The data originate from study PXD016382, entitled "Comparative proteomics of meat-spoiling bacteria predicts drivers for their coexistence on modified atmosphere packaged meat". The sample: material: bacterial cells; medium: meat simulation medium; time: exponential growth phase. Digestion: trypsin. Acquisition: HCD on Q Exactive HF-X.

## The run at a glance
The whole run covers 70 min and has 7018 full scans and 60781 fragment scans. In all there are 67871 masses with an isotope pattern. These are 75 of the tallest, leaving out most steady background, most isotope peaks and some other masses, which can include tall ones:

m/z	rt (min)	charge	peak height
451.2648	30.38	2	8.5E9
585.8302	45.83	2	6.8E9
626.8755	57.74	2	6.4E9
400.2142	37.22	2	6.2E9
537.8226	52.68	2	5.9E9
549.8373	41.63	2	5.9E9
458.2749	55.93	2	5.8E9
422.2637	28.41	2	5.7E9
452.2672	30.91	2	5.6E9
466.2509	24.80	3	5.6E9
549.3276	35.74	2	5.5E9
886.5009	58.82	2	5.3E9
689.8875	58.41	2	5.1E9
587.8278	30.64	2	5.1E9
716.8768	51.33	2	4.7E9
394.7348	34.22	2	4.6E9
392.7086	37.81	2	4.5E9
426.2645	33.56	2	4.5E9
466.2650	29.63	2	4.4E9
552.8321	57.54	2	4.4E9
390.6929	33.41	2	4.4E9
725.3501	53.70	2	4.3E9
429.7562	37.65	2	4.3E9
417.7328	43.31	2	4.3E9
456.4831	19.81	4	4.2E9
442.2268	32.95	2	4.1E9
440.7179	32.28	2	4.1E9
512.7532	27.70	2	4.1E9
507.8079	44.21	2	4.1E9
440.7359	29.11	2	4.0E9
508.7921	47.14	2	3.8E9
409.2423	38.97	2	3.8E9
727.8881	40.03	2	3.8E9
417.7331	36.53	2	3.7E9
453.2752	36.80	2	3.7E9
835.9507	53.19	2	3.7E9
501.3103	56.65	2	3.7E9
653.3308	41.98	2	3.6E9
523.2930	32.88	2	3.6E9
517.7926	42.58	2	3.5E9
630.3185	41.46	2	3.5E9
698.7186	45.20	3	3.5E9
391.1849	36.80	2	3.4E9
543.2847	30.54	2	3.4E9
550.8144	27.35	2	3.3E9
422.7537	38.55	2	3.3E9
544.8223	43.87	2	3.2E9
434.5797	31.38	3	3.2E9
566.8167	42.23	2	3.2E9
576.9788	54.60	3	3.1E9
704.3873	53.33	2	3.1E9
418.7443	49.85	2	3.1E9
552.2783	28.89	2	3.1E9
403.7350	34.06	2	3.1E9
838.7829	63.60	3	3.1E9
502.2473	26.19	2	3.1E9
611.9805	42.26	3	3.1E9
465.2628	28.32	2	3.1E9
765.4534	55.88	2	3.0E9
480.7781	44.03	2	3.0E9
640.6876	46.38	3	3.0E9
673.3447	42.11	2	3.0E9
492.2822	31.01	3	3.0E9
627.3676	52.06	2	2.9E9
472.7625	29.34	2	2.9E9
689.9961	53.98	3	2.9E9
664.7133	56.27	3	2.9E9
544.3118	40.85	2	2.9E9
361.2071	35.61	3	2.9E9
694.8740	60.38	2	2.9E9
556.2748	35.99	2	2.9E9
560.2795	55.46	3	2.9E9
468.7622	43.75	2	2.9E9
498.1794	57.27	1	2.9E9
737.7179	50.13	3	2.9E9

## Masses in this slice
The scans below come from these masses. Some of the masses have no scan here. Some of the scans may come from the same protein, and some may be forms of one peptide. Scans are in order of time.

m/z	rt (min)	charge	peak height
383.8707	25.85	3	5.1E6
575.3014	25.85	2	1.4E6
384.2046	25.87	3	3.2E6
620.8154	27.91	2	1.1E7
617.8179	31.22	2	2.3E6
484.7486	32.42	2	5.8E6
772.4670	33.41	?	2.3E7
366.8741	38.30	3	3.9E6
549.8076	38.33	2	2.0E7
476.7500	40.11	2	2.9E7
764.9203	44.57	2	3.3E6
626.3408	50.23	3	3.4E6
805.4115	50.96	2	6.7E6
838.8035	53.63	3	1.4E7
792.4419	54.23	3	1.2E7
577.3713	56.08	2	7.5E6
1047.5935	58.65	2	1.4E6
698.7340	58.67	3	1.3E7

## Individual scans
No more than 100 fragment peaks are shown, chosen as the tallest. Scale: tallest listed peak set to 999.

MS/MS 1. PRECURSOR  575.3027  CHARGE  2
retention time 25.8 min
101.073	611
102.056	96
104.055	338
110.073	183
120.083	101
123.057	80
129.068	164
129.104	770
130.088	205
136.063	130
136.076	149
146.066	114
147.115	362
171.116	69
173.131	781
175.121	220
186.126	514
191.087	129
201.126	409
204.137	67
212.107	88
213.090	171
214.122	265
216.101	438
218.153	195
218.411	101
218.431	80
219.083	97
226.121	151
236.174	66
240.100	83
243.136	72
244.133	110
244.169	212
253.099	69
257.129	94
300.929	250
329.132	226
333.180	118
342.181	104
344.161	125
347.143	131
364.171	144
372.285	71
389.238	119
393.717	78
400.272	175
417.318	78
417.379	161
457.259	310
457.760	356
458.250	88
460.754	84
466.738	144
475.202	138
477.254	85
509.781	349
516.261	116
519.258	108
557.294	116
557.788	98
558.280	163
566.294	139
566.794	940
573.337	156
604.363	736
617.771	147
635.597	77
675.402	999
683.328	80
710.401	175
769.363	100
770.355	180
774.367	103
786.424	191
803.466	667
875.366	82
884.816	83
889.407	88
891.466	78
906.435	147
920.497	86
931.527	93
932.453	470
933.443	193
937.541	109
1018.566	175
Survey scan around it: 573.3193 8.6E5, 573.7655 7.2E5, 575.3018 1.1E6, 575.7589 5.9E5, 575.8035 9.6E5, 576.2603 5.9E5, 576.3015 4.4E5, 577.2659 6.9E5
Ranked matches:
- MSQQAGFRPK	0.99
Source protein: LysR family transcriptional regulator (KII88_06135, A0AB35G0J4)
Peak labels:
101.07,Q immonium
104.06,M immonium
120.08,F immonium
129.10,y1-H2O
130.09,y1-NH3
147.12,y1
191.09,a2
219.08,b2
244.17,y2
257.13,int. QAG
329.13,b3-H2O
344.16,int. SQQ
347.14,b3
393.72,y7-NH3++
400.27,y3
475.20,b4
509.78,y9++
566.29,precursor-H2O++
566.79,precursor-NH3++
604.36,y5
675.40,y6
803.47,y7
889.41,b8-NH3
906.44,b8
931.53,y8

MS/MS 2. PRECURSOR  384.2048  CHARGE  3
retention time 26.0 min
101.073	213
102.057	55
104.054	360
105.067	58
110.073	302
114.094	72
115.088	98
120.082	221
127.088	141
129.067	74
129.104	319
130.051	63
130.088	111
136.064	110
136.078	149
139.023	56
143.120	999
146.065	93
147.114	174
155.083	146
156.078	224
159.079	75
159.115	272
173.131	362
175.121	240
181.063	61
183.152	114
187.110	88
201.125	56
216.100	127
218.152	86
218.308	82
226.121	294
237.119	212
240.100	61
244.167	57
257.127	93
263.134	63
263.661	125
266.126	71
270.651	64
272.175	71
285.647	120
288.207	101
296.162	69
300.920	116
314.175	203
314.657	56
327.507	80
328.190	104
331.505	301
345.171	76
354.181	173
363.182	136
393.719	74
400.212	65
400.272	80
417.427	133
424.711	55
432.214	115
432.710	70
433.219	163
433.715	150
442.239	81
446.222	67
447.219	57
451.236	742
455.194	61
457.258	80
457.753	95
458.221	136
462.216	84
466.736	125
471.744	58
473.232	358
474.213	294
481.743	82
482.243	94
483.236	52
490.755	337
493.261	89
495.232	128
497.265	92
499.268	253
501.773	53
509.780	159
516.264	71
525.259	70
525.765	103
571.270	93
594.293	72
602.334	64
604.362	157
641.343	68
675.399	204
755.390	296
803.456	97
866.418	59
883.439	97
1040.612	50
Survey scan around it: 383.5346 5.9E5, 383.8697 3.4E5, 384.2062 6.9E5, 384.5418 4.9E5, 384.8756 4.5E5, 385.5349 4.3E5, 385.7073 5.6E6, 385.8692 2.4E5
Ranked matches:
- MSQQAGFRPK as its M+1 isotope	0.90
Source protein: LysR family transcriptional regulator (KII88_06135, A0AB35G0J4)
Peak labels:
101.07,Q immonium
104.05,M immonium
120.08,F immonium
129.10,y1-H2O
130.09,y1-NH3
147.11,y1
244.17,y2
393.72,y7-NH3++
400.27,y3
457.75,y8-NH3++
509.78,y9++
604.36,y5
675.40,y6
803.46,y7

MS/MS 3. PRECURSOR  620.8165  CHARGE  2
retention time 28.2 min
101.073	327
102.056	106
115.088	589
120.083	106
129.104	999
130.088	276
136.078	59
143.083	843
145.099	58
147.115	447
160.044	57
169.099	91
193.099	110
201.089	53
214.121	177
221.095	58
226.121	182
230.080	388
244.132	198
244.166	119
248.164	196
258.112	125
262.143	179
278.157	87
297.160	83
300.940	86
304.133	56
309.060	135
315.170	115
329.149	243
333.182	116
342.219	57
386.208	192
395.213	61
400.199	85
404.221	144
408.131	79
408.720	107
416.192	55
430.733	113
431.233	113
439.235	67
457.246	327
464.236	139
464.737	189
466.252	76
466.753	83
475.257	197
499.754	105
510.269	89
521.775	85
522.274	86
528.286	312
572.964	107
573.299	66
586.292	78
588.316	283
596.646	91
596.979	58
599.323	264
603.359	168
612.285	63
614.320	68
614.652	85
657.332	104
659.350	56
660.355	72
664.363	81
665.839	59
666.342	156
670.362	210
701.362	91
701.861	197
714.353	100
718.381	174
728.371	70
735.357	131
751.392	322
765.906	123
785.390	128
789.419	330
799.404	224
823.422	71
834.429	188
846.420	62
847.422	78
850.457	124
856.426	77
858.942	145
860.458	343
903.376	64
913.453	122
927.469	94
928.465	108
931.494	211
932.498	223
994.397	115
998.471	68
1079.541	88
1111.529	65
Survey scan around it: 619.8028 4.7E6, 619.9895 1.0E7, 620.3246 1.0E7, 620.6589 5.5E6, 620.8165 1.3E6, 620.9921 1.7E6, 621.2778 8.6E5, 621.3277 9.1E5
Ranked matches: no confident match

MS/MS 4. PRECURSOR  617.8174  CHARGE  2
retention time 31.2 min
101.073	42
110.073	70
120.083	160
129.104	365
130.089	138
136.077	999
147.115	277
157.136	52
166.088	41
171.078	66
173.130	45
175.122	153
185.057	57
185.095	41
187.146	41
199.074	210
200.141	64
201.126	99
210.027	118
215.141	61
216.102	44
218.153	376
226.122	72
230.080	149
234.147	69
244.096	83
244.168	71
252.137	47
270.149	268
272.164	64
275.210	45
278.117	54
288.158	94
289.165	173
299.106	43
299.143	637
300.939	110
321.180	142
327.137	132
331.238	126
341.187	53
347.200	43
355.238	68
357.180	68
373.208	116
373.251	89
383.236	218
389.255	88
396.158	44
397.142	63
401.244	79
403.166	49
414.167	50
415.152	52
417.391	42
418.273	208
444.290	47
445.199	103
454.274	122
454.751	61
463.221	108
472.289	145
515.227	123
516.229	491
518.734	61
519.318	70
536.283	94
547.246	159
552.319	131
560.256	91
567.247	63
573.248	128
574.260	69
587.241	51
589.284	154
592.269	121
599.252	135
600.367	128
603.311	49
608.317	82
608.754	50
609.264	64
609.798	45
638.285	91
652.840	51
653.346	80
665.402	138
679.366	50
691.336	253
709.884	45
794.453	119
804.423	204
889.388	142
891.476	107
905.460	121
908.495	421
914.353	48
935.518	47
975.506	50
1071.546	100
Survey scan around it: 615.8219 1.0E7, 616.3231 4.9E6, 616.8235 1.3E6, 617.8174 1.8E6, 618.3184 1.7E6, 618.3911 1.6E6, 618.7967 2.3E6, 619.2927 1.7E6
Ranked matches:
- YYNELYNKK	0.99
Source protein: LysR family transcriptional regulator (KII88_06135, A0AB35G0J4)
Peak labels:
129.10,y1-H2O
130.09,y1-NH3
136.08,Y immonium
147.12,y1
275.21,y2
299.14,a2
327.14,b2
357.18,int. NEL
389.26,y3
454.75,y7++
536.28,y8++
552.32,y4
665.40,y5
794.45,y6
891.48,y7-NH3
908.50,y7
1071.55,y8

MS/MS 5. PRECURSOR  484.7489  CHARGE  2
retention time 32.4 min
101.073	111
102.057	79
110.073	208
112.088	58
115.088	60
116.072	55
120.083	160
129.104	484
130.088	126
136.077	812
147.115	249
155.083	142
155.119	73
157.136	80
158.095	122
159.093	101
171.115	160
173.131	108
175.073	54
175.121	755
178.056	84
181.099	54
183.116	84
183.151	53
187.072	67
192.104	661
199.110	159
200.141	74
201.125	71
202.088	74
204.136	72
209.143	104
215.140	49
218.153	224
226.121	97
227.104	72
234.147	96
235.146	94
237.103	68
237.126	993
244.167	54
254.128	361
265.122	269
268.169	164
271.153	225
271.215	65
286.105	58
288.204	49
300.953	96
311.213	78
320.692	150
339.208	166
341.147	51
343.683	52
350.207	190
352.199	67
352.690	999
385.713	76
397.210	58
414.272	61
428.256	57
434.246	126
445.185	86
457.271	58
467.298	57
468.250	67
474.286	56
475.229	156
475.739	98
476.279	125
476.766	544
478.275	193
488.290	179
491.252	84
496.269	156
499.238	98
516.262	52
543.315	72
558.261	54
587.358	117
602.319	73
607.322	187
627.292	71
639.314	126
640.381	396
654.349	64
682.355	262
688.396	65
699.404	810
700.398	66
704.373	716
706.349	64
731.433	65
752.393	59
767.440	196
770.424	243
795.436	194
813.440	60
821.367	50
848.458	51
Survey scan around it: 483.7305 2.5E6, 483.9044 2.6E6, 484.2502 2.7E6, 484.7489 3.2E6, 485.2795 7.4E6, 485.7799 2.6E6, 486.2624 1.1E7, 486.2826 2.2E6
Ranked matches:
- YTPESMLK	0.40
- YTPEAM[Oxidation]LK	0.20
Peak labels, assuming the first:
102.06,E immonium
129.10,y1-H2O
130.09,y1-NH3
136.08,Y immonium
147.12,y1
237.13,a2
265.12,b2
343.68,y6-H2O++
352.69,y6++
475.74,precursor-H2O++
478.28,y4
607.32,y5
704.37,y6
Apparently also in the isolation window: NRPQWIR/2 at m/z 485.28, with y1 175.12, b2 271.15, y2 288.20, y3 474.29, b4 496.27, b5 682.36, y5 699.40, b6 795.44

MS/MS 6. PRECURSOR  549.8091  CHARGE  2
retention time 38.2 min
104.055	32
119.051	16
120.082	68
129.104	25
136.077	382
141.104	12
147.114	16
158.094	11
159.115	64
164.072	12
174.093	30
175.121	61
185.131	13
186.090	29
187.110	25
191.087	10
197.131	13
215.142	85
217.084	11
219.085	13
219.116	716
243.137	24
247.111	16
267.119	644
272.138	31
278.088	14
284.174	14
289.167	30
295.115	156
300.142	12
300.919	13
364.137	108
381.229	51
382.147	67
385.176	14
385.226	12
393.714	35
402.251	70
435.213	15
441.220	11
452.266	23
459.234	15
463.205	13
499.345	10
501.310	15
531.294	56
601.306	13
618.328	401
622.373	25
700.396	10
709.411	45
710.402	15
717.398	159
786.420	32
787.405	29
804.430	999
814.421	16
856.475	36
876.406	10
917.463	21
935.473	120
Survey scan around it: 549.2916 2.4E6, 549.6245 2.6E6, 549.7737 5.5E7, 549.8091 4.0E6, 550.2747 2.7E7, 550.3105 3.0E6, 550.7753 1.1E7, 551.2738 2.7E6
Ranked matches:
- EIFSAVAPHK	0.90
Source protein: Bifunctional protein FolD (folD, A0ABS7V2T4)
Peak labels:
120.08,F immonium
129.10,y1-H2O
147.11,y1
215.14,a2
243.14,b2
284.17,y2
381.23,y3
452.27,y4
622.37,y6
709.41,y7
856.48,y8
Apparently also in the isolation window: YMSVSEINR/2 at m/z 549.77, with y1 175.12, y2 289.17, b2 295.12, b3 382.15, y3 402.25, y4 531.29, y5 618.33, y6 717.40, y7 804.43, y8 935.47

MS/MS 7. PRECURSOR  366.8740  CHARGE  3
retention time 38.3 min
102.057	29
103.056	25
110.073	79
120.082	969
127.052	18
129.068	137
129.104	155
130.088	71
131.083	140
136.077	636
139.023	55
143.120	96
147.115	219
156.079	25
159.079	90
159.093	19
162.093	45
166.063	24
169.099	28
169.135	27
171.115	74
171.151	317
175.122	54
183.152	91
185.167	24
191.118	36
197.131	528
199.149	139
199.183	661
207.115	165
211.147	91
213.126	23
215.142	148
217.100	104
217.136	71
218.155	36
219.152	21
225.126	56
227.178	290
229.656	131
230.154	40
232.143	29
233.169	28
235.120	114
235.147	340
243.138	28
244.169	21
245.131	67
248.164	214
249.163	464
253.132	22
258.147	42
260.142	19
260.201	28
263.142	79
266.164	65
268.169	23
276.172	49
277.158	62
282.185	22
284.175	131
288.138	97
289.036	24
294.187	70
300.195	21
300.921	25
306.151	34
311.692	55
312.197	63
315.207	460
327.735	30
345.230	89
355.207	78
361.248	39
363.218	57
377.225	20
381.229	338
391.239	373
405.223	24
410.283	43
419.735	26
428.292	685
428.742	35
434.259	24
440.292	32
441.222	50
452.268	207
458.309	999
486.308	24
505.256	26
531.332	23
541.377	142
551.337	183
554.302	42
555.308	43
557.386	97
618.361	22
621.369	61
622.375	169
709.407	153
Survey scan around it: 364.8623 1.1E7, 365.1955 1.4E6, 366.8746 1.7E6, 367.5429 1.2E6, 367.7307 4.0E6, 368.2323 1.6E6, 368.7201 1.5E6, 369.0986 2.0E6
The same neutral mass as scan 6, at another charge and at about the same time. Recurring here: that scan's b2, y1, y2, y3, y4, y6 and y7.
Ranked matches:
- EIFSAVAPHK	0.99
Source protein: Bifunctional protein FolD (folD, A0ABS7V2T4)
Peak labels:
102.06,a1
110.07,H immonium
120.08,F immonium
129.10,y1-H2O
130.09,y1-NH3
147.12,y1
191.12,y3++
215.14,a2
225.13,b2-H2O
243.14,b2
258.15,int. SAV
266.16,y2-H2O
268.17,int. VAP
276.17,y5++
284.18,y2
288.14,int. FSA-H2O
306.15,int. FSA
311.69,y6++
355.21,y7++
363.22,y3-H2O
381.23,y3
419.74,y8-H2O++
428.74,y8++
434.26,y4-H2O
452.27,y4
551.34,y5
622.38,y6
709.41,y7

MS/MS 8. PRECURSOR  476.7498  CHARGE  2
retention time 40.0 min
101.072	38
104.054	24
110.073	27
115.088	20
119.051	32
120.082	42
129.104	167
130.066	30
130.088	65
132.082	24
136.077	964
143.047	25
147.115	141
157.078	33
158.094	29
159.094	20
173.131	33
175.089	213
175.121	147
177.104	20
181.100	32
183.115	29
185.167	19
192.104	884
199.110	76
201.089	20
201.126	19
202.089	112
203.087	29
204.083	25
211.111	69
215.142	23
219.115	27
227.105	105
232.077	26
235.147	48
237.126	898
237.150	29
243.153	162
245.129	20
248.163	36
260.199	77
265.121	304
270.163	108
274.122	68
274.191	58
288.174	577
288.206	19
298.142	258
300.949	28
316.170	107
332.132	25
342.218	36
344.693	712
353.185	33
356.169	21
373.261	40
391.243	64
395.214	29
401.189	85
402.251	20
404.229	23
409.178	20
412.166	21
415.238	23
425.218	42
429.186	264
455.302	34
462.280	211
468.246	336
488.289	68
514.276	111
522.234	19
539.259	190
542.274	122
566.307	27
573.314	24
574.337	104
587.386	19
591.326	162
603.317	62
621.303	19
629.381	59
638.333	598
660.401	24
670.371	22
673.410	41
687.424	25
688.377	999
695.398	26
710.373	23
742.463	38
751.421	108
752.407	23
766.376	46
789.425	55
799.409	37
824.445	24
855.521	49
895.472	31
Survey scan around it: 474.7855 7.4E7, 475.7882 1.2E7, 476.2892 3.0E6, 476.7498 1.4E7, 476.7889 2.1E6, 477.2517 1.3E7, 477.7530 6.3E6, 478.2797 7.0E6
Ranked matches:
- YTPEAMLK	0.99
Source protein: Bifunctional protein FolD (folD, A0ABS7V2T4)
Peak labels:
104.05,M immonium
129.10,y1-H2O
130.09,y1-NH3
136.08,Y immonium
147.12,y1
181.10,int. TP-H2O
199.11,int. TP
201.09,int. EA
203.09,int. AM
227.11,int. PE
237.13,a2
260.20,y2
265.12,b2
298.14,int. PEA
332.13,int. EAM
344.69,y6++
391.24,y3
395.21,y7++
429.19,int. PEAM
462.28,y4
542.27,int. PEAML
573.31,y5-H2O
591.33,y5
670.37,y6-H2O
688.38,y6
789.43,y7

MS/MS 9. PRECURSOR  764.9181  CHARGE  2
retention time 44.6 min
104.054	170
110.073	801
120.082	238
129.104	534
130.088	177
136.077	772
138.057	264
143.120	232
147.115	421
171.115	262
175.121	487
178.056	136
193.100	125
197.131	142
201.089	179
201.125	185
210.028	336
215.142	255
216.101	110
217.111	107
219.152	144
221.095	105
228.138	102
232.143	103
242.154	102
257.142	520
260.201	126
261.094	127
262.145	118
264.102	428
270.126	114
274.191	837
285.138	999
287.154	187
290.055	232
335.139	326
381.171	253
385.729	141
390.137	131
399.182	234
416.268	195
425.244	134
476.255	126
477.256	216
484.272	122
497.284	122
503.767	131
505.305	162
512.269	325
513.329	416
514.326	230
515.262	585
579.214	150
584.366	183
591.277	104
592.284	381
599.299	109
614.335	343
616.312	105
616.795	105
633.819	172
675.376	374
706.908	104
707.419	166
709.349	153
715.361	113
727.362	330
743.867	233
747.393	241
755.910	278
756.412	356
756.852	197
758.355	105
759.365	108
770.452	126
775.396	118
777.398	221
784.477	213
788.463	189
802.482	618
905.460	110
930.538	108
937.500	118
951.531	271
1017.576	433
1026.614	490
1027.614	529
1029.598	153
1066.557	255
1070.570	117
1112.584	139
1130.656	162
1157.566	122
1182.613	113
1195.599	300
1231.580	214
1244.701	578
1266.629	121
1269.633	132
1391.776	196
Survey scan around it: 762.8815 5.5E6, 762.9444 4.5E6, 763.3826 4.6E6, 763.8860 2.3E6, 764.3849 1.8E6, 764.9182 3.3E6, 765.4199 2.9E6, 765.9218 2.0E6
Ranked matches:
- HFNISQPSISSAIK	0.99
Source protein: LysR family transcriptional regulator (KII88_06135, A0AB35G0J4)
Peak labels:
110.07,H immonium
120.08,F immonium
129.10,y1-H2O
130.09,y1-NH3
147.12,y1
257.14,a2
260.20,y2
285.14,b2
381.17,b3-H2O
399.18,b3
484.27,a4
503.77,b9-H2O++
505.31,y5
512.27,b4
599.30,b5
614.34,y12-NH3++
709.35,b6-H2O
727.36,b6
755.91,precursor-H2O++
756.41,precursor-NH3++
802.48,y8
930.54,y9
1017.58,y10
1130.66,y11
1244.70,y12
1269.63,b12
1391.78,y13

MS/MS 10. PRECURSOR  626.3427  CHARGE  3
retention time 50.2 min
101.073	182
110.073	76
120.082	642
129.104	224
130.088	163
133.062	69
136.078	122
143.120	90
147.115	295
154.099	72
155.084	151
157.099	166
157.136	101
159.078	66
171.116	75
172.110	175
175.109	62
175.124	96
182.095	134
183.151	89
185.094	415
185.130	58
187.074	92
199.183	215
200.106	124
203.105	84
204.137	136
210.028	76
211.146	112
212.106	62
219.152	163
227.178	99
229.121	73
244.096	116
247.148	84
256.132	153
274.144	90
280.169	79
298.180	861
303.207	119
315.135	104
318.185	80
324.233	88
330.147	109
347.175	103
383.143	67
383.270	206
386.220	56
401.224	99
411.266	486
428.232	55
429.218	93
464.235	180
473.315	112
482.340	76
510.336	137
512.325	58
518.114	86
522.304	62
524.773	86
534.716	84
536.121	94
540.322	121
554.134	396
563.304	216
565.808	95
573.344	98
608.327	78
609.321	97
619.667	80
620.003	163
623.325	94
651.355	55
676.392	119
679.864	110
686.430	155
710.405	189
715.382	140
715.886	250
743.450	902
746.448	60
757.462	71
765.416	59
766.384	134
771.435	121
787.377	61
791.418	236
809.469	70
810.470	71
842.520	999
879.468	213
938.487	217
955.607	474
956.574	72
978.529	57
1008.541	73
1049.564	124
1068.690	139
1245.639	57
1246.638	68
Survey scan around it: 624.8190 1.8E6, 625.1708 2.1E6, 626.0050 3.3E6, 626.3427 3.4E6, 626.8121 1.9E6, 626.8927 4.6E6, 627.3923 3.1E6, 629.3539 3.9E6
Ranked matches:
- QAFVALDSSFVHNQAIK as its M+2 isotope	0.99
Source protein: LysR family transcriptional regulator (KII88_06135, A0AB35G0J4)
Peak labels:
101.07,a1
110.07,H immonium
120.08,F immonium
129.10,y1-H2O
130.09,y1-NH3
147.12,y1
172.11,a2
182.10,b2-H2O
200.11,b2
330.15,b3-NH3
347.18,b3
428.23,b4-H2O
429.22,b4-NH3
565.81,y10++
573.34,y5
619.67,precursor-H2O+++
620.00,precursor-H2O+++ M+1
623.33,y11++
679.86,y12++
710.41,y6
715.38,y13++
715.89,y13++ M+1
809.47,y7
810.47,y7 M+1
1245.64,y11
1246.64,y11 M+1

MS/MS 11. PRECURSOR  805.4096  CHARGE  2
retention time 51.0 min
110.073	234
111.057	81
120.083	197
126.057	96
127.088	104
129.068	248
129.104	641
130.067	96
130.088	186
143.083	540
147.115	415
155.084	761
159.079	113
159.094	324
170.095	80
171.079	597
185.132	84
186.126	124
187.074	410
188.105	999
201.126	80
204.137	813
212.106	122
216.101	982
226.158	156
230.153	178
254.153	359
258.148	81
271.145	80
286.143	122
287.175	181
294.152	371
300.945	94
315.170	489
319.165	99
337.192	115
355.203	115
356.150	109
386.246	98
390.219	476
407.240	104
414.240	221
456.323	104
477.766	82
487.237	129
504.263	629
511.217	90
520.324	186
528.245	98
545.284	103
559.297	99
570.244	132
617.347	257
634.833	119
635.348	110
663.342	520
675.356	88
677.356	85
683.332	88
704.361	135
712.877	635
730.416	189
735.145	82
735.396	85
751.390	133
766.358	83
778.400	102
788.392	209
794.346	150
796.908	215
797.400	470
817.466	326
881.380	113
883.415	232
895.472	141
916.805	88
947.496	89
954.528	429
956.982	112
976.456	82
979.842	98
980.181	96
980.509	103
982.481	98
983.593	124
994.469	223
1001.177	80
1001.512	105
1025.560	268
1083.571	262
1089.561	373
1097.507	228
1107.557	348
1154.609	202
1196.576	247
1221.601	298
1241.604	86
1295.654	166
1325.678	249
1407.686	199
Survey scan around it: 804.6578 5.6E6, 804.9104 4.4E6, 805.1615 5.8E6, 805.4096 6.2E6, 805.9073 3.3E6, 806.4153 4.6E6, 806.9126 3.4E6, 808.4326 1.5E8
Ranked matches:
- SGAVVVDVGMNYVN[Deamidated]GK	0.98
Source protein: Bifunctional protein FolD (folD, A0ABS7V2T4)
Peak labels:
129.10,y1-H2O
130.09,y1-NH3
147.12,y1
186.13,y2-H2O
188.11,a3
204.14,y2
216.10,b3
287.18,a4
315.17,b4
319.17,y3
386.25,a5
414.24,b5
883.42,y8
982.48,y9
1097.51,y10
1196.58,y11
1295.65,y12

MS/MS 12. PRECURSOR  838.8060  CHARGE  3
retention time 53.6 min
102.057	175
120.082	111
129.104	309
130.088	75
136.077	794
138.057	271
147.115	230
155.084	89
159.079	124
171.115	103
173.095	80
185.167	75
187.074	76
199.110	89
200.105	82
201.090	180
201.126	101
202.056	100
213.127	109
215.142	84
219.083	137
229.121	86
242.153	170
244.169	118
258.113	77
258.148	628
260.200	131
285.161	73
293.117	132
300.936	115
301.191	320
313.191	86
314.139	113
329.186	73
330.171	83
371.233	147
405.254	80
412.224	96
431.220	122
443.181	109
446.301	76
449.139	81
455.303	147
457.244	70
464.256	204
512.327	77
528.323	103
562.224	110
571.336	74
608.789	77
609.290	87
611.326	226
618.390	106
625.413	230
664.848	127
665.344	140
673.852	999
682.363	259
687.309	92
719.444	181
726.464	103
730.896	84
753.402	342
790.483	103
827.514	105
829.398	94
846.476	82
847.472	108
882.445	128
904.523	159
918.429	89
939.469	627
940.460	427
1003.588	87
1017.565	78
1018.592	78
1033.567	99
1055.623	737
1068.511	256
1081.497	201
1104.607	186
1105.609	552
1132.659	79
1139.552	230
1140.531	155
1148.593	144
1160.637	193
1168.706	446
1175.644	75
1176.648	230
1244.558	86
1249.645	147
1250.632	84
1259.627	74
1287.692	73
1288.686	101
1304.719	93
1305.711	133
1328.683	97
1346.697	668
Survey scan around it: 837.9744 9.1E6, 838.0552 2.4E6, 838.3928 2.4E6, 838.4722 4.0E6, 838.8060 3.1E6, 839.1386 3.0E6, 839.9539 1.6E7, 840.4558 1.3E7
Ranked matches:
- KAAALGITTLDIPTDENATTASVIK	0.99
Source protein: Bifunctional protein FolD (folD, A0ABS7V2T4)
Peak labels:
102.06,E immonium
129.10,y1-H2O
130.09,y1-NH3
147.12,y1
215.14,y4-NH3++
242.15,int. ALG
258.15,int. ASV
260.20,y2
313.19,int. AALG
314.14,int. PTD
330.17,int. TLD
371.23,int. ASVI
405.25,b9-H2O++
431.22,int. TTLD
443.18,int. PTDE
446.30,y4
455.30,b5
512.33,b6
618.39,y6
625.41,b7
664.85,y13-H2O++
665.34,y13-NH3++
673.85,y13++
719.44,y7
726.46,b8
790.48,y8
827.51,b9
904.52,y9
1033.57,y10
1055.62,b11
1148.59,y11
1168.71,b12
1175.64,b24-H2O++
1249.65,y12
1328.68,y13-H2O
1346.70,y13
Apparently also in the isolation window: AM[Oxidation]DDLKLDYYEAEGEAAFYGPK/3 at m/z 838.05, with b2 219.08, y2 244.17, y3 301.19, b4 449.14, y4 464.26, b5 562.22, y5 611.33, y6 682.36, y7 753.40, y8 882.45, b8 918.43, y9 939.47, y10 1068.51, b9 1081.50, y11 1139.55, b10 1244.56

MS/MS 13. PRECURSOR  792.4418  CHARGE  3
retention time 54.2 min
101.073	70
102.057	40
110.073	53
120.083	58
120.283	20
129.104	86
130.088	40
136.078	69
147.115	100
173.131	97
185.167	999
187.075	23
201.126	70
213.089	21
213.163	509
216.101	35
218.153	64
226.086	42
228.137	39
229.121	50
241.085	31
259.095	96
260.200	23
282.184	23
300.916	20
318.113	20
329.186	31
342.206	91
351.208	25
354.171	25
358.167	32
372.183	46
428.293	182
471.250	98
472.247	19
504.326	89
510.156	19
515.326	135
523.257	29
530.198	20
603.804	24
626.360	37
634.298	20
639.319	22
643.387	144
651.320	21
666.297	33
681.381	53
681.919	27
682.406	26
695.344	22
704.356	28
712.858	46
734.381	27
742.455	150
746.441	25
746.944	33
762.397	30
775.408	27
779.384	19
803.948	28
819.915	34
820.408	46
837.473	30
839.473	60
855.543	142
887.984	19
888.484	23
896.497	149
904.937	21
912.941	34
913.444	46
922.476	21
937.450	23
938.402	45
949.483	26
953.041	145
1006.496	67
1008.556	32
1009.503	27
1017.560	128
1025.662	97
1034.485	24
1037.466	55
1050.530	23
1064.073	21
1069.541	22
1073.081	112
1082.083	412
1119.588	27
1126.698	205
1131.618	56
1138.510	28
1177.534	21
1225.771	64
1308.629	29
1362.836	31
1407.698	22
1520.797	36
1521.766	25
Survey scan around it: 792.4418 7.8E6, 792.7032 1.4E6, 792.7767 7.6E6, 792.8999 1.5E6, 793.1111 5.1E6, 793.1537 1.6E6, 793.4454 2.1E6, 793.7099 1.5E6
Ranked matches:
- LVEELNADEHVTGILVQSPLAK	0.99
Source protein: Bifunctional protein FolD (folD, A0ABS7V2T4)
Peak labels:
101.07,Q immonium
102.06,E immonium
110.07,H immonium
129.10,y1-H2O
130.09,y1-NH3
147.12,y1
185.17,a2
187.08,int. AD
201.13,y2-NH3
213.16,b2
216.10,int. QS
218.15,y2
228.14,int. LN
229.12,int. VE
241.09,int. EE-H2O
259.10,int. EE
282.18,int. PLA
342.21,b3
354.17,int. EEL-H2O
358.17,int. VEE
372.18,int. EEL
428.29,y4
471.25,b4
504.33,y10-H2O++
515.33,y5
626.36,y6-NH3
643.39,y6
681.92,y13++
695.34,b13-H2O++
704.36,b13++
742.46,y7
746.44,y14++
746.94,y14++ M+1
803.95,y15++
839.47,y16++
855.54,y8
887.98,y17-NH3++
888.48,y17-NH3++ M+1
896.50,y17++
953.04,y18++
1008.56,y19-H2O++
1017.56,y19++
1073.08,y20-H2O++
1082.08,y20++
1126.70,y11
1131.62,y21++
1225.77,y12
1362.84,y13
1407.70,b13

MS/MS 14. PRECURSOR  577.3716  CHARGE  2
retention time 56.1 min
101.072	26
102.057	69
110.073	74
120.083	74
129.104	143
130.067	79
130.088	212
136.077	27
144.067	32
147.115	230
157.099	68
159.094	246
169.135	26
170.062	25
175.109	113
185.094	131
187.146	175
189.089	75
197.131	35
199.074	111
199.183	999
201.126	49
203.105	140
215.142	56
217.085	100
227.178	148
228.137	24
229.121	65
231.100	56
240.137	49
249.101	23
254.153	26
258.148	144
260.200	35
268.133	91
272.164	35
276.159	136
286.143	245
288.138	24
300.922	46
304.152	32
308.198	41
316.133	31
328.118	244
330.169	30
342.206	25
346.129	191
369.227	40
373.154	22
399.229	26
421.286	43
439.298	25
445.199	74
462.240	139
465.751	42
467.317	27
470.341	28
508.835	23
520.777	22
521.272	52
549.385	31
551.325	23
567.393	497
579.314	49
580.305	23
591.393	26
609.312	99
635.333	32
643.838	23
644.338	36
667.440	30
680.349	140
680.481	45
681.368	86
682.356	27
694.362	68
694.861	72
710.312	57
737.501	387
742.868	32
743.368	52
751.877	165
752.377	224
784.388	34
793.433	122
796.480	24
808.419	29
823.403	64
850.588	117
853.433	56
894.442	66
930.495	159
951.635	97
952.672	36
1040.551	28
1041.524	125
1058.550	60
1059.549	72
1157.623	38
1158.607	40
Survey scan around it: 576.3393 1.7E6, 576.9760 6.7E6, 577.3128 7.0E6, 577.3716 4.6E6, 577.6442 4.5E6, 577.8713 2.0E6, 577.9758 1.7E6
Ranked matches:
- TTTIGLPPILK	0.99
Source protein: LysR family transcriptional regulator (KII88_06135, A0AB35G0J4)
Peak labels:
129.10,y1-H2O
130.09,y1-NH3
147.12,y1
175.11,a2
185.09,b2-H2O
203.11,b2
254.15,int. TIG-H2O
260.20,y2
272.16,int. TIG
276.16,a3
286.14,b3-H2O
304.15,b3
308.20,int. LPP
399.23,b4-H2O
421.29,int. LPPI
467.32,y9-H2O++
470.34,y4
567.39,y5
680.48,y6
737.50,y7
850.59,y8
951.64,y9
Apparently also in the isolation window: LIDTEVQHLAFWEK/3 at m/z 576.98, with b2 227.18, b3 342.21, y3 462.24, y4 609.31, y5 680.35, y6 793.43, y7 930.50, y8 1058.55, y9 1157.62

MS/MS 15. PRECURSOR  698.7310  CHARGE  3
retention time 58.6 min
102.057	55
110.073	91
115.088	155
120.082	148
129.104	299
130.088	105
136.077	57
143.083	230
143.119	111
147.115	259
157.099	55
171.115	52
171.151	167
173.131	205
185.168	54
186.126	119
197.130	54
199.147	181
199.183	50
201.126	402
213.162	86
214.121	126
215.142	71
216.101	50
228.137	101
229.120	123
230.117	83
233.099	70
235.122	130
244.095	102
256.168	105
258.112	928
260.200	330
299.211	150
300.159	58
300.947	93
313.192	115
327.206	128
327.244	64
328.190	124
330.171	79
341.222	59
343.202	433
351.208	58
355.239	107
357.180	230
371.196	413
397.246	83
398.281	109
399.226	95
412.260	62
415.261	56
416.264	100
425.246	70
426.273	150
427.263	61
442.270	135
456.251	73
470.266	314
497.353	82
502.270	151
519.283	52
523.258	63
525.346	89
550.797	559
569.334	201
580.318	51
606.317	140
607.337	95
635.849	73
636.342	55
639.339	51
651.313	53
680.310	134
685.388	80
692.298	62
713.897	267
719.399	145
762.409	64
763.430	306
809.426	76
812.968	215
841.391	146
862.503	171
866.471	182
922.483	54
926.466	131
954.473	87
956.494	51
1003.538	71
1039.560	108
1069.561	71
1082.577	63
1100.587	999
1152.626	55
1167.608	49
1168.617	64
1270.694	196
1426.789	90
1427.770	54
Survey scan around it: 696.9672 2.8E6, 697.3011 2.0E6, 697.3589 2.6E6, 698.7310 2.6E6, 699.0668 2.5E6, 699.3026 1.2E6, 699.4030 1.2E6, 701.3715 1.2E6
Ranked matches:
- AADIVVVGVGIPHFISGSDLK	0.99
Source protein: Bifunctional protein FolD (folD, A0ABS7V2T4)
Peak labels:
110.07,H immonium
115.09,a2
120.08,F immonium
129.10,y1-H2O
130.09,y1-NH3
143.08,b2
143.12,int. GI-CO
147.12,y1
157.10,int. VG
171.12,int. GI
171.15,int. VV-CO
173.13,int. IS-CO
185.17,int. IV-CO
199.15,int. VV
201.13,int. IS
213.16,int. IV
214.12,int. GVG
229.12,int. DI
230.12,a3
235.12,int. PH
256.17,int. VVG
258.11,b3
260.20,y2
300.16,int. ADI
313.19,int. VGVG
327.21,int. GVGI
328.19,int. DIV
343.20,a4
355.24,int. VVVG
371.20,b4
399.23,int. ADIV
427.26,int. DIVV
442.27,a5
470.27,b5
502.27,y9++
519.28,y5
550.80,y10++
569.33,b6
606.32,y6
607.34,y11++
635.85,y12++
685.39,y13++
713.90,y14++
719.40,y7
763.43,y15++
812.97,y16++
862.50,y17++
866.47,y8
1003.54,y9
1082.58,y10-H2O
1100.59,y10
1270.69,y12
1426.79,y14

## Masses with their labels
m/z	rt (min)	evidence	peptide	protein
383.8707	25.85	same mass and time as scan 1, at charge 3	MSQQAGFRPK	LysR family transcriptional regulator (A0AB35G0J4)
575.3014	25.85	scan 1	MSQQAGFRPK	LysR family transcriptional regulator (A0AB35G0J4)
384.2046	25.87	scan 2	MSQQAGFRPK as its M+1 isotope	LysR family transcriptional regulator (A0AB35G0J4)
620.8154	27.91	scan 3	not assigned	-
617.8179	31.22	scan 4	YYNELYNKK	LysR family transcriptional regulator (A0AB35G0J4)
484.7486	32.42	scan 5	YTPESMLK (only a guess)	-
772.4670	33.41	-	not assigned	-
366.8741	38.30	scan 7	EIFSAVAPHK	folD
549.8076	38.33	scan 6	EIFSAVAPHK	folD
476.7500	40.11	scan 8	YTPEAMLK	folD
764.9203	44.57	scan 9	HFNISQPSISSAIK	LysR family transcriptional regulator (A0AB35G0J4)
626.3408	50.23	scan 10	QAFVALDSSFVHNQAIK as its M+2 isotope	LysR family transcriptional regulator (A0AB35G0J4)
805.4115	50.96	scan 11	SGAVVVDVGMNYVN[Deamidated]GK	folD
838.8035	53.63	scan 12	KAAALGITTLDIPTDENATTASVIK	folD
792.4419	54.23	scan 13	LVEELNADEHVTGILVQSPLAK	folD
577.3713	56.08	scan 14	TTTIGLPPILK	LysR family transcriptional regulator (A0AB35G0J4)
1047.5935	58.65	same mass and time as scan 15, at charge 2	AADIVVVGVGIPHFISGSDLK	folD
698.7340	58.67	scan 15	AADIVVVGVGIPHFISGSDLK	folD

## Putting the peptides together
- Scans 1, 2, 4, 9, 10 and 14: 5 peptides of LysR family transcriptional regulator (KII88_06135, A0AB35G0J4). These scans cover residues 8-16, 24-37, 91-101, 193-209 and 211-220 of its 293 residues.
- Scans 6, 7, 8, 11, 12, 13 and 15: 6 peptides of Bifunctional protein FolD (folD, A0ABS7V2T4). These scans cover residues 52-98, 104-113, 189-196 and 201-237 of its 280 residues.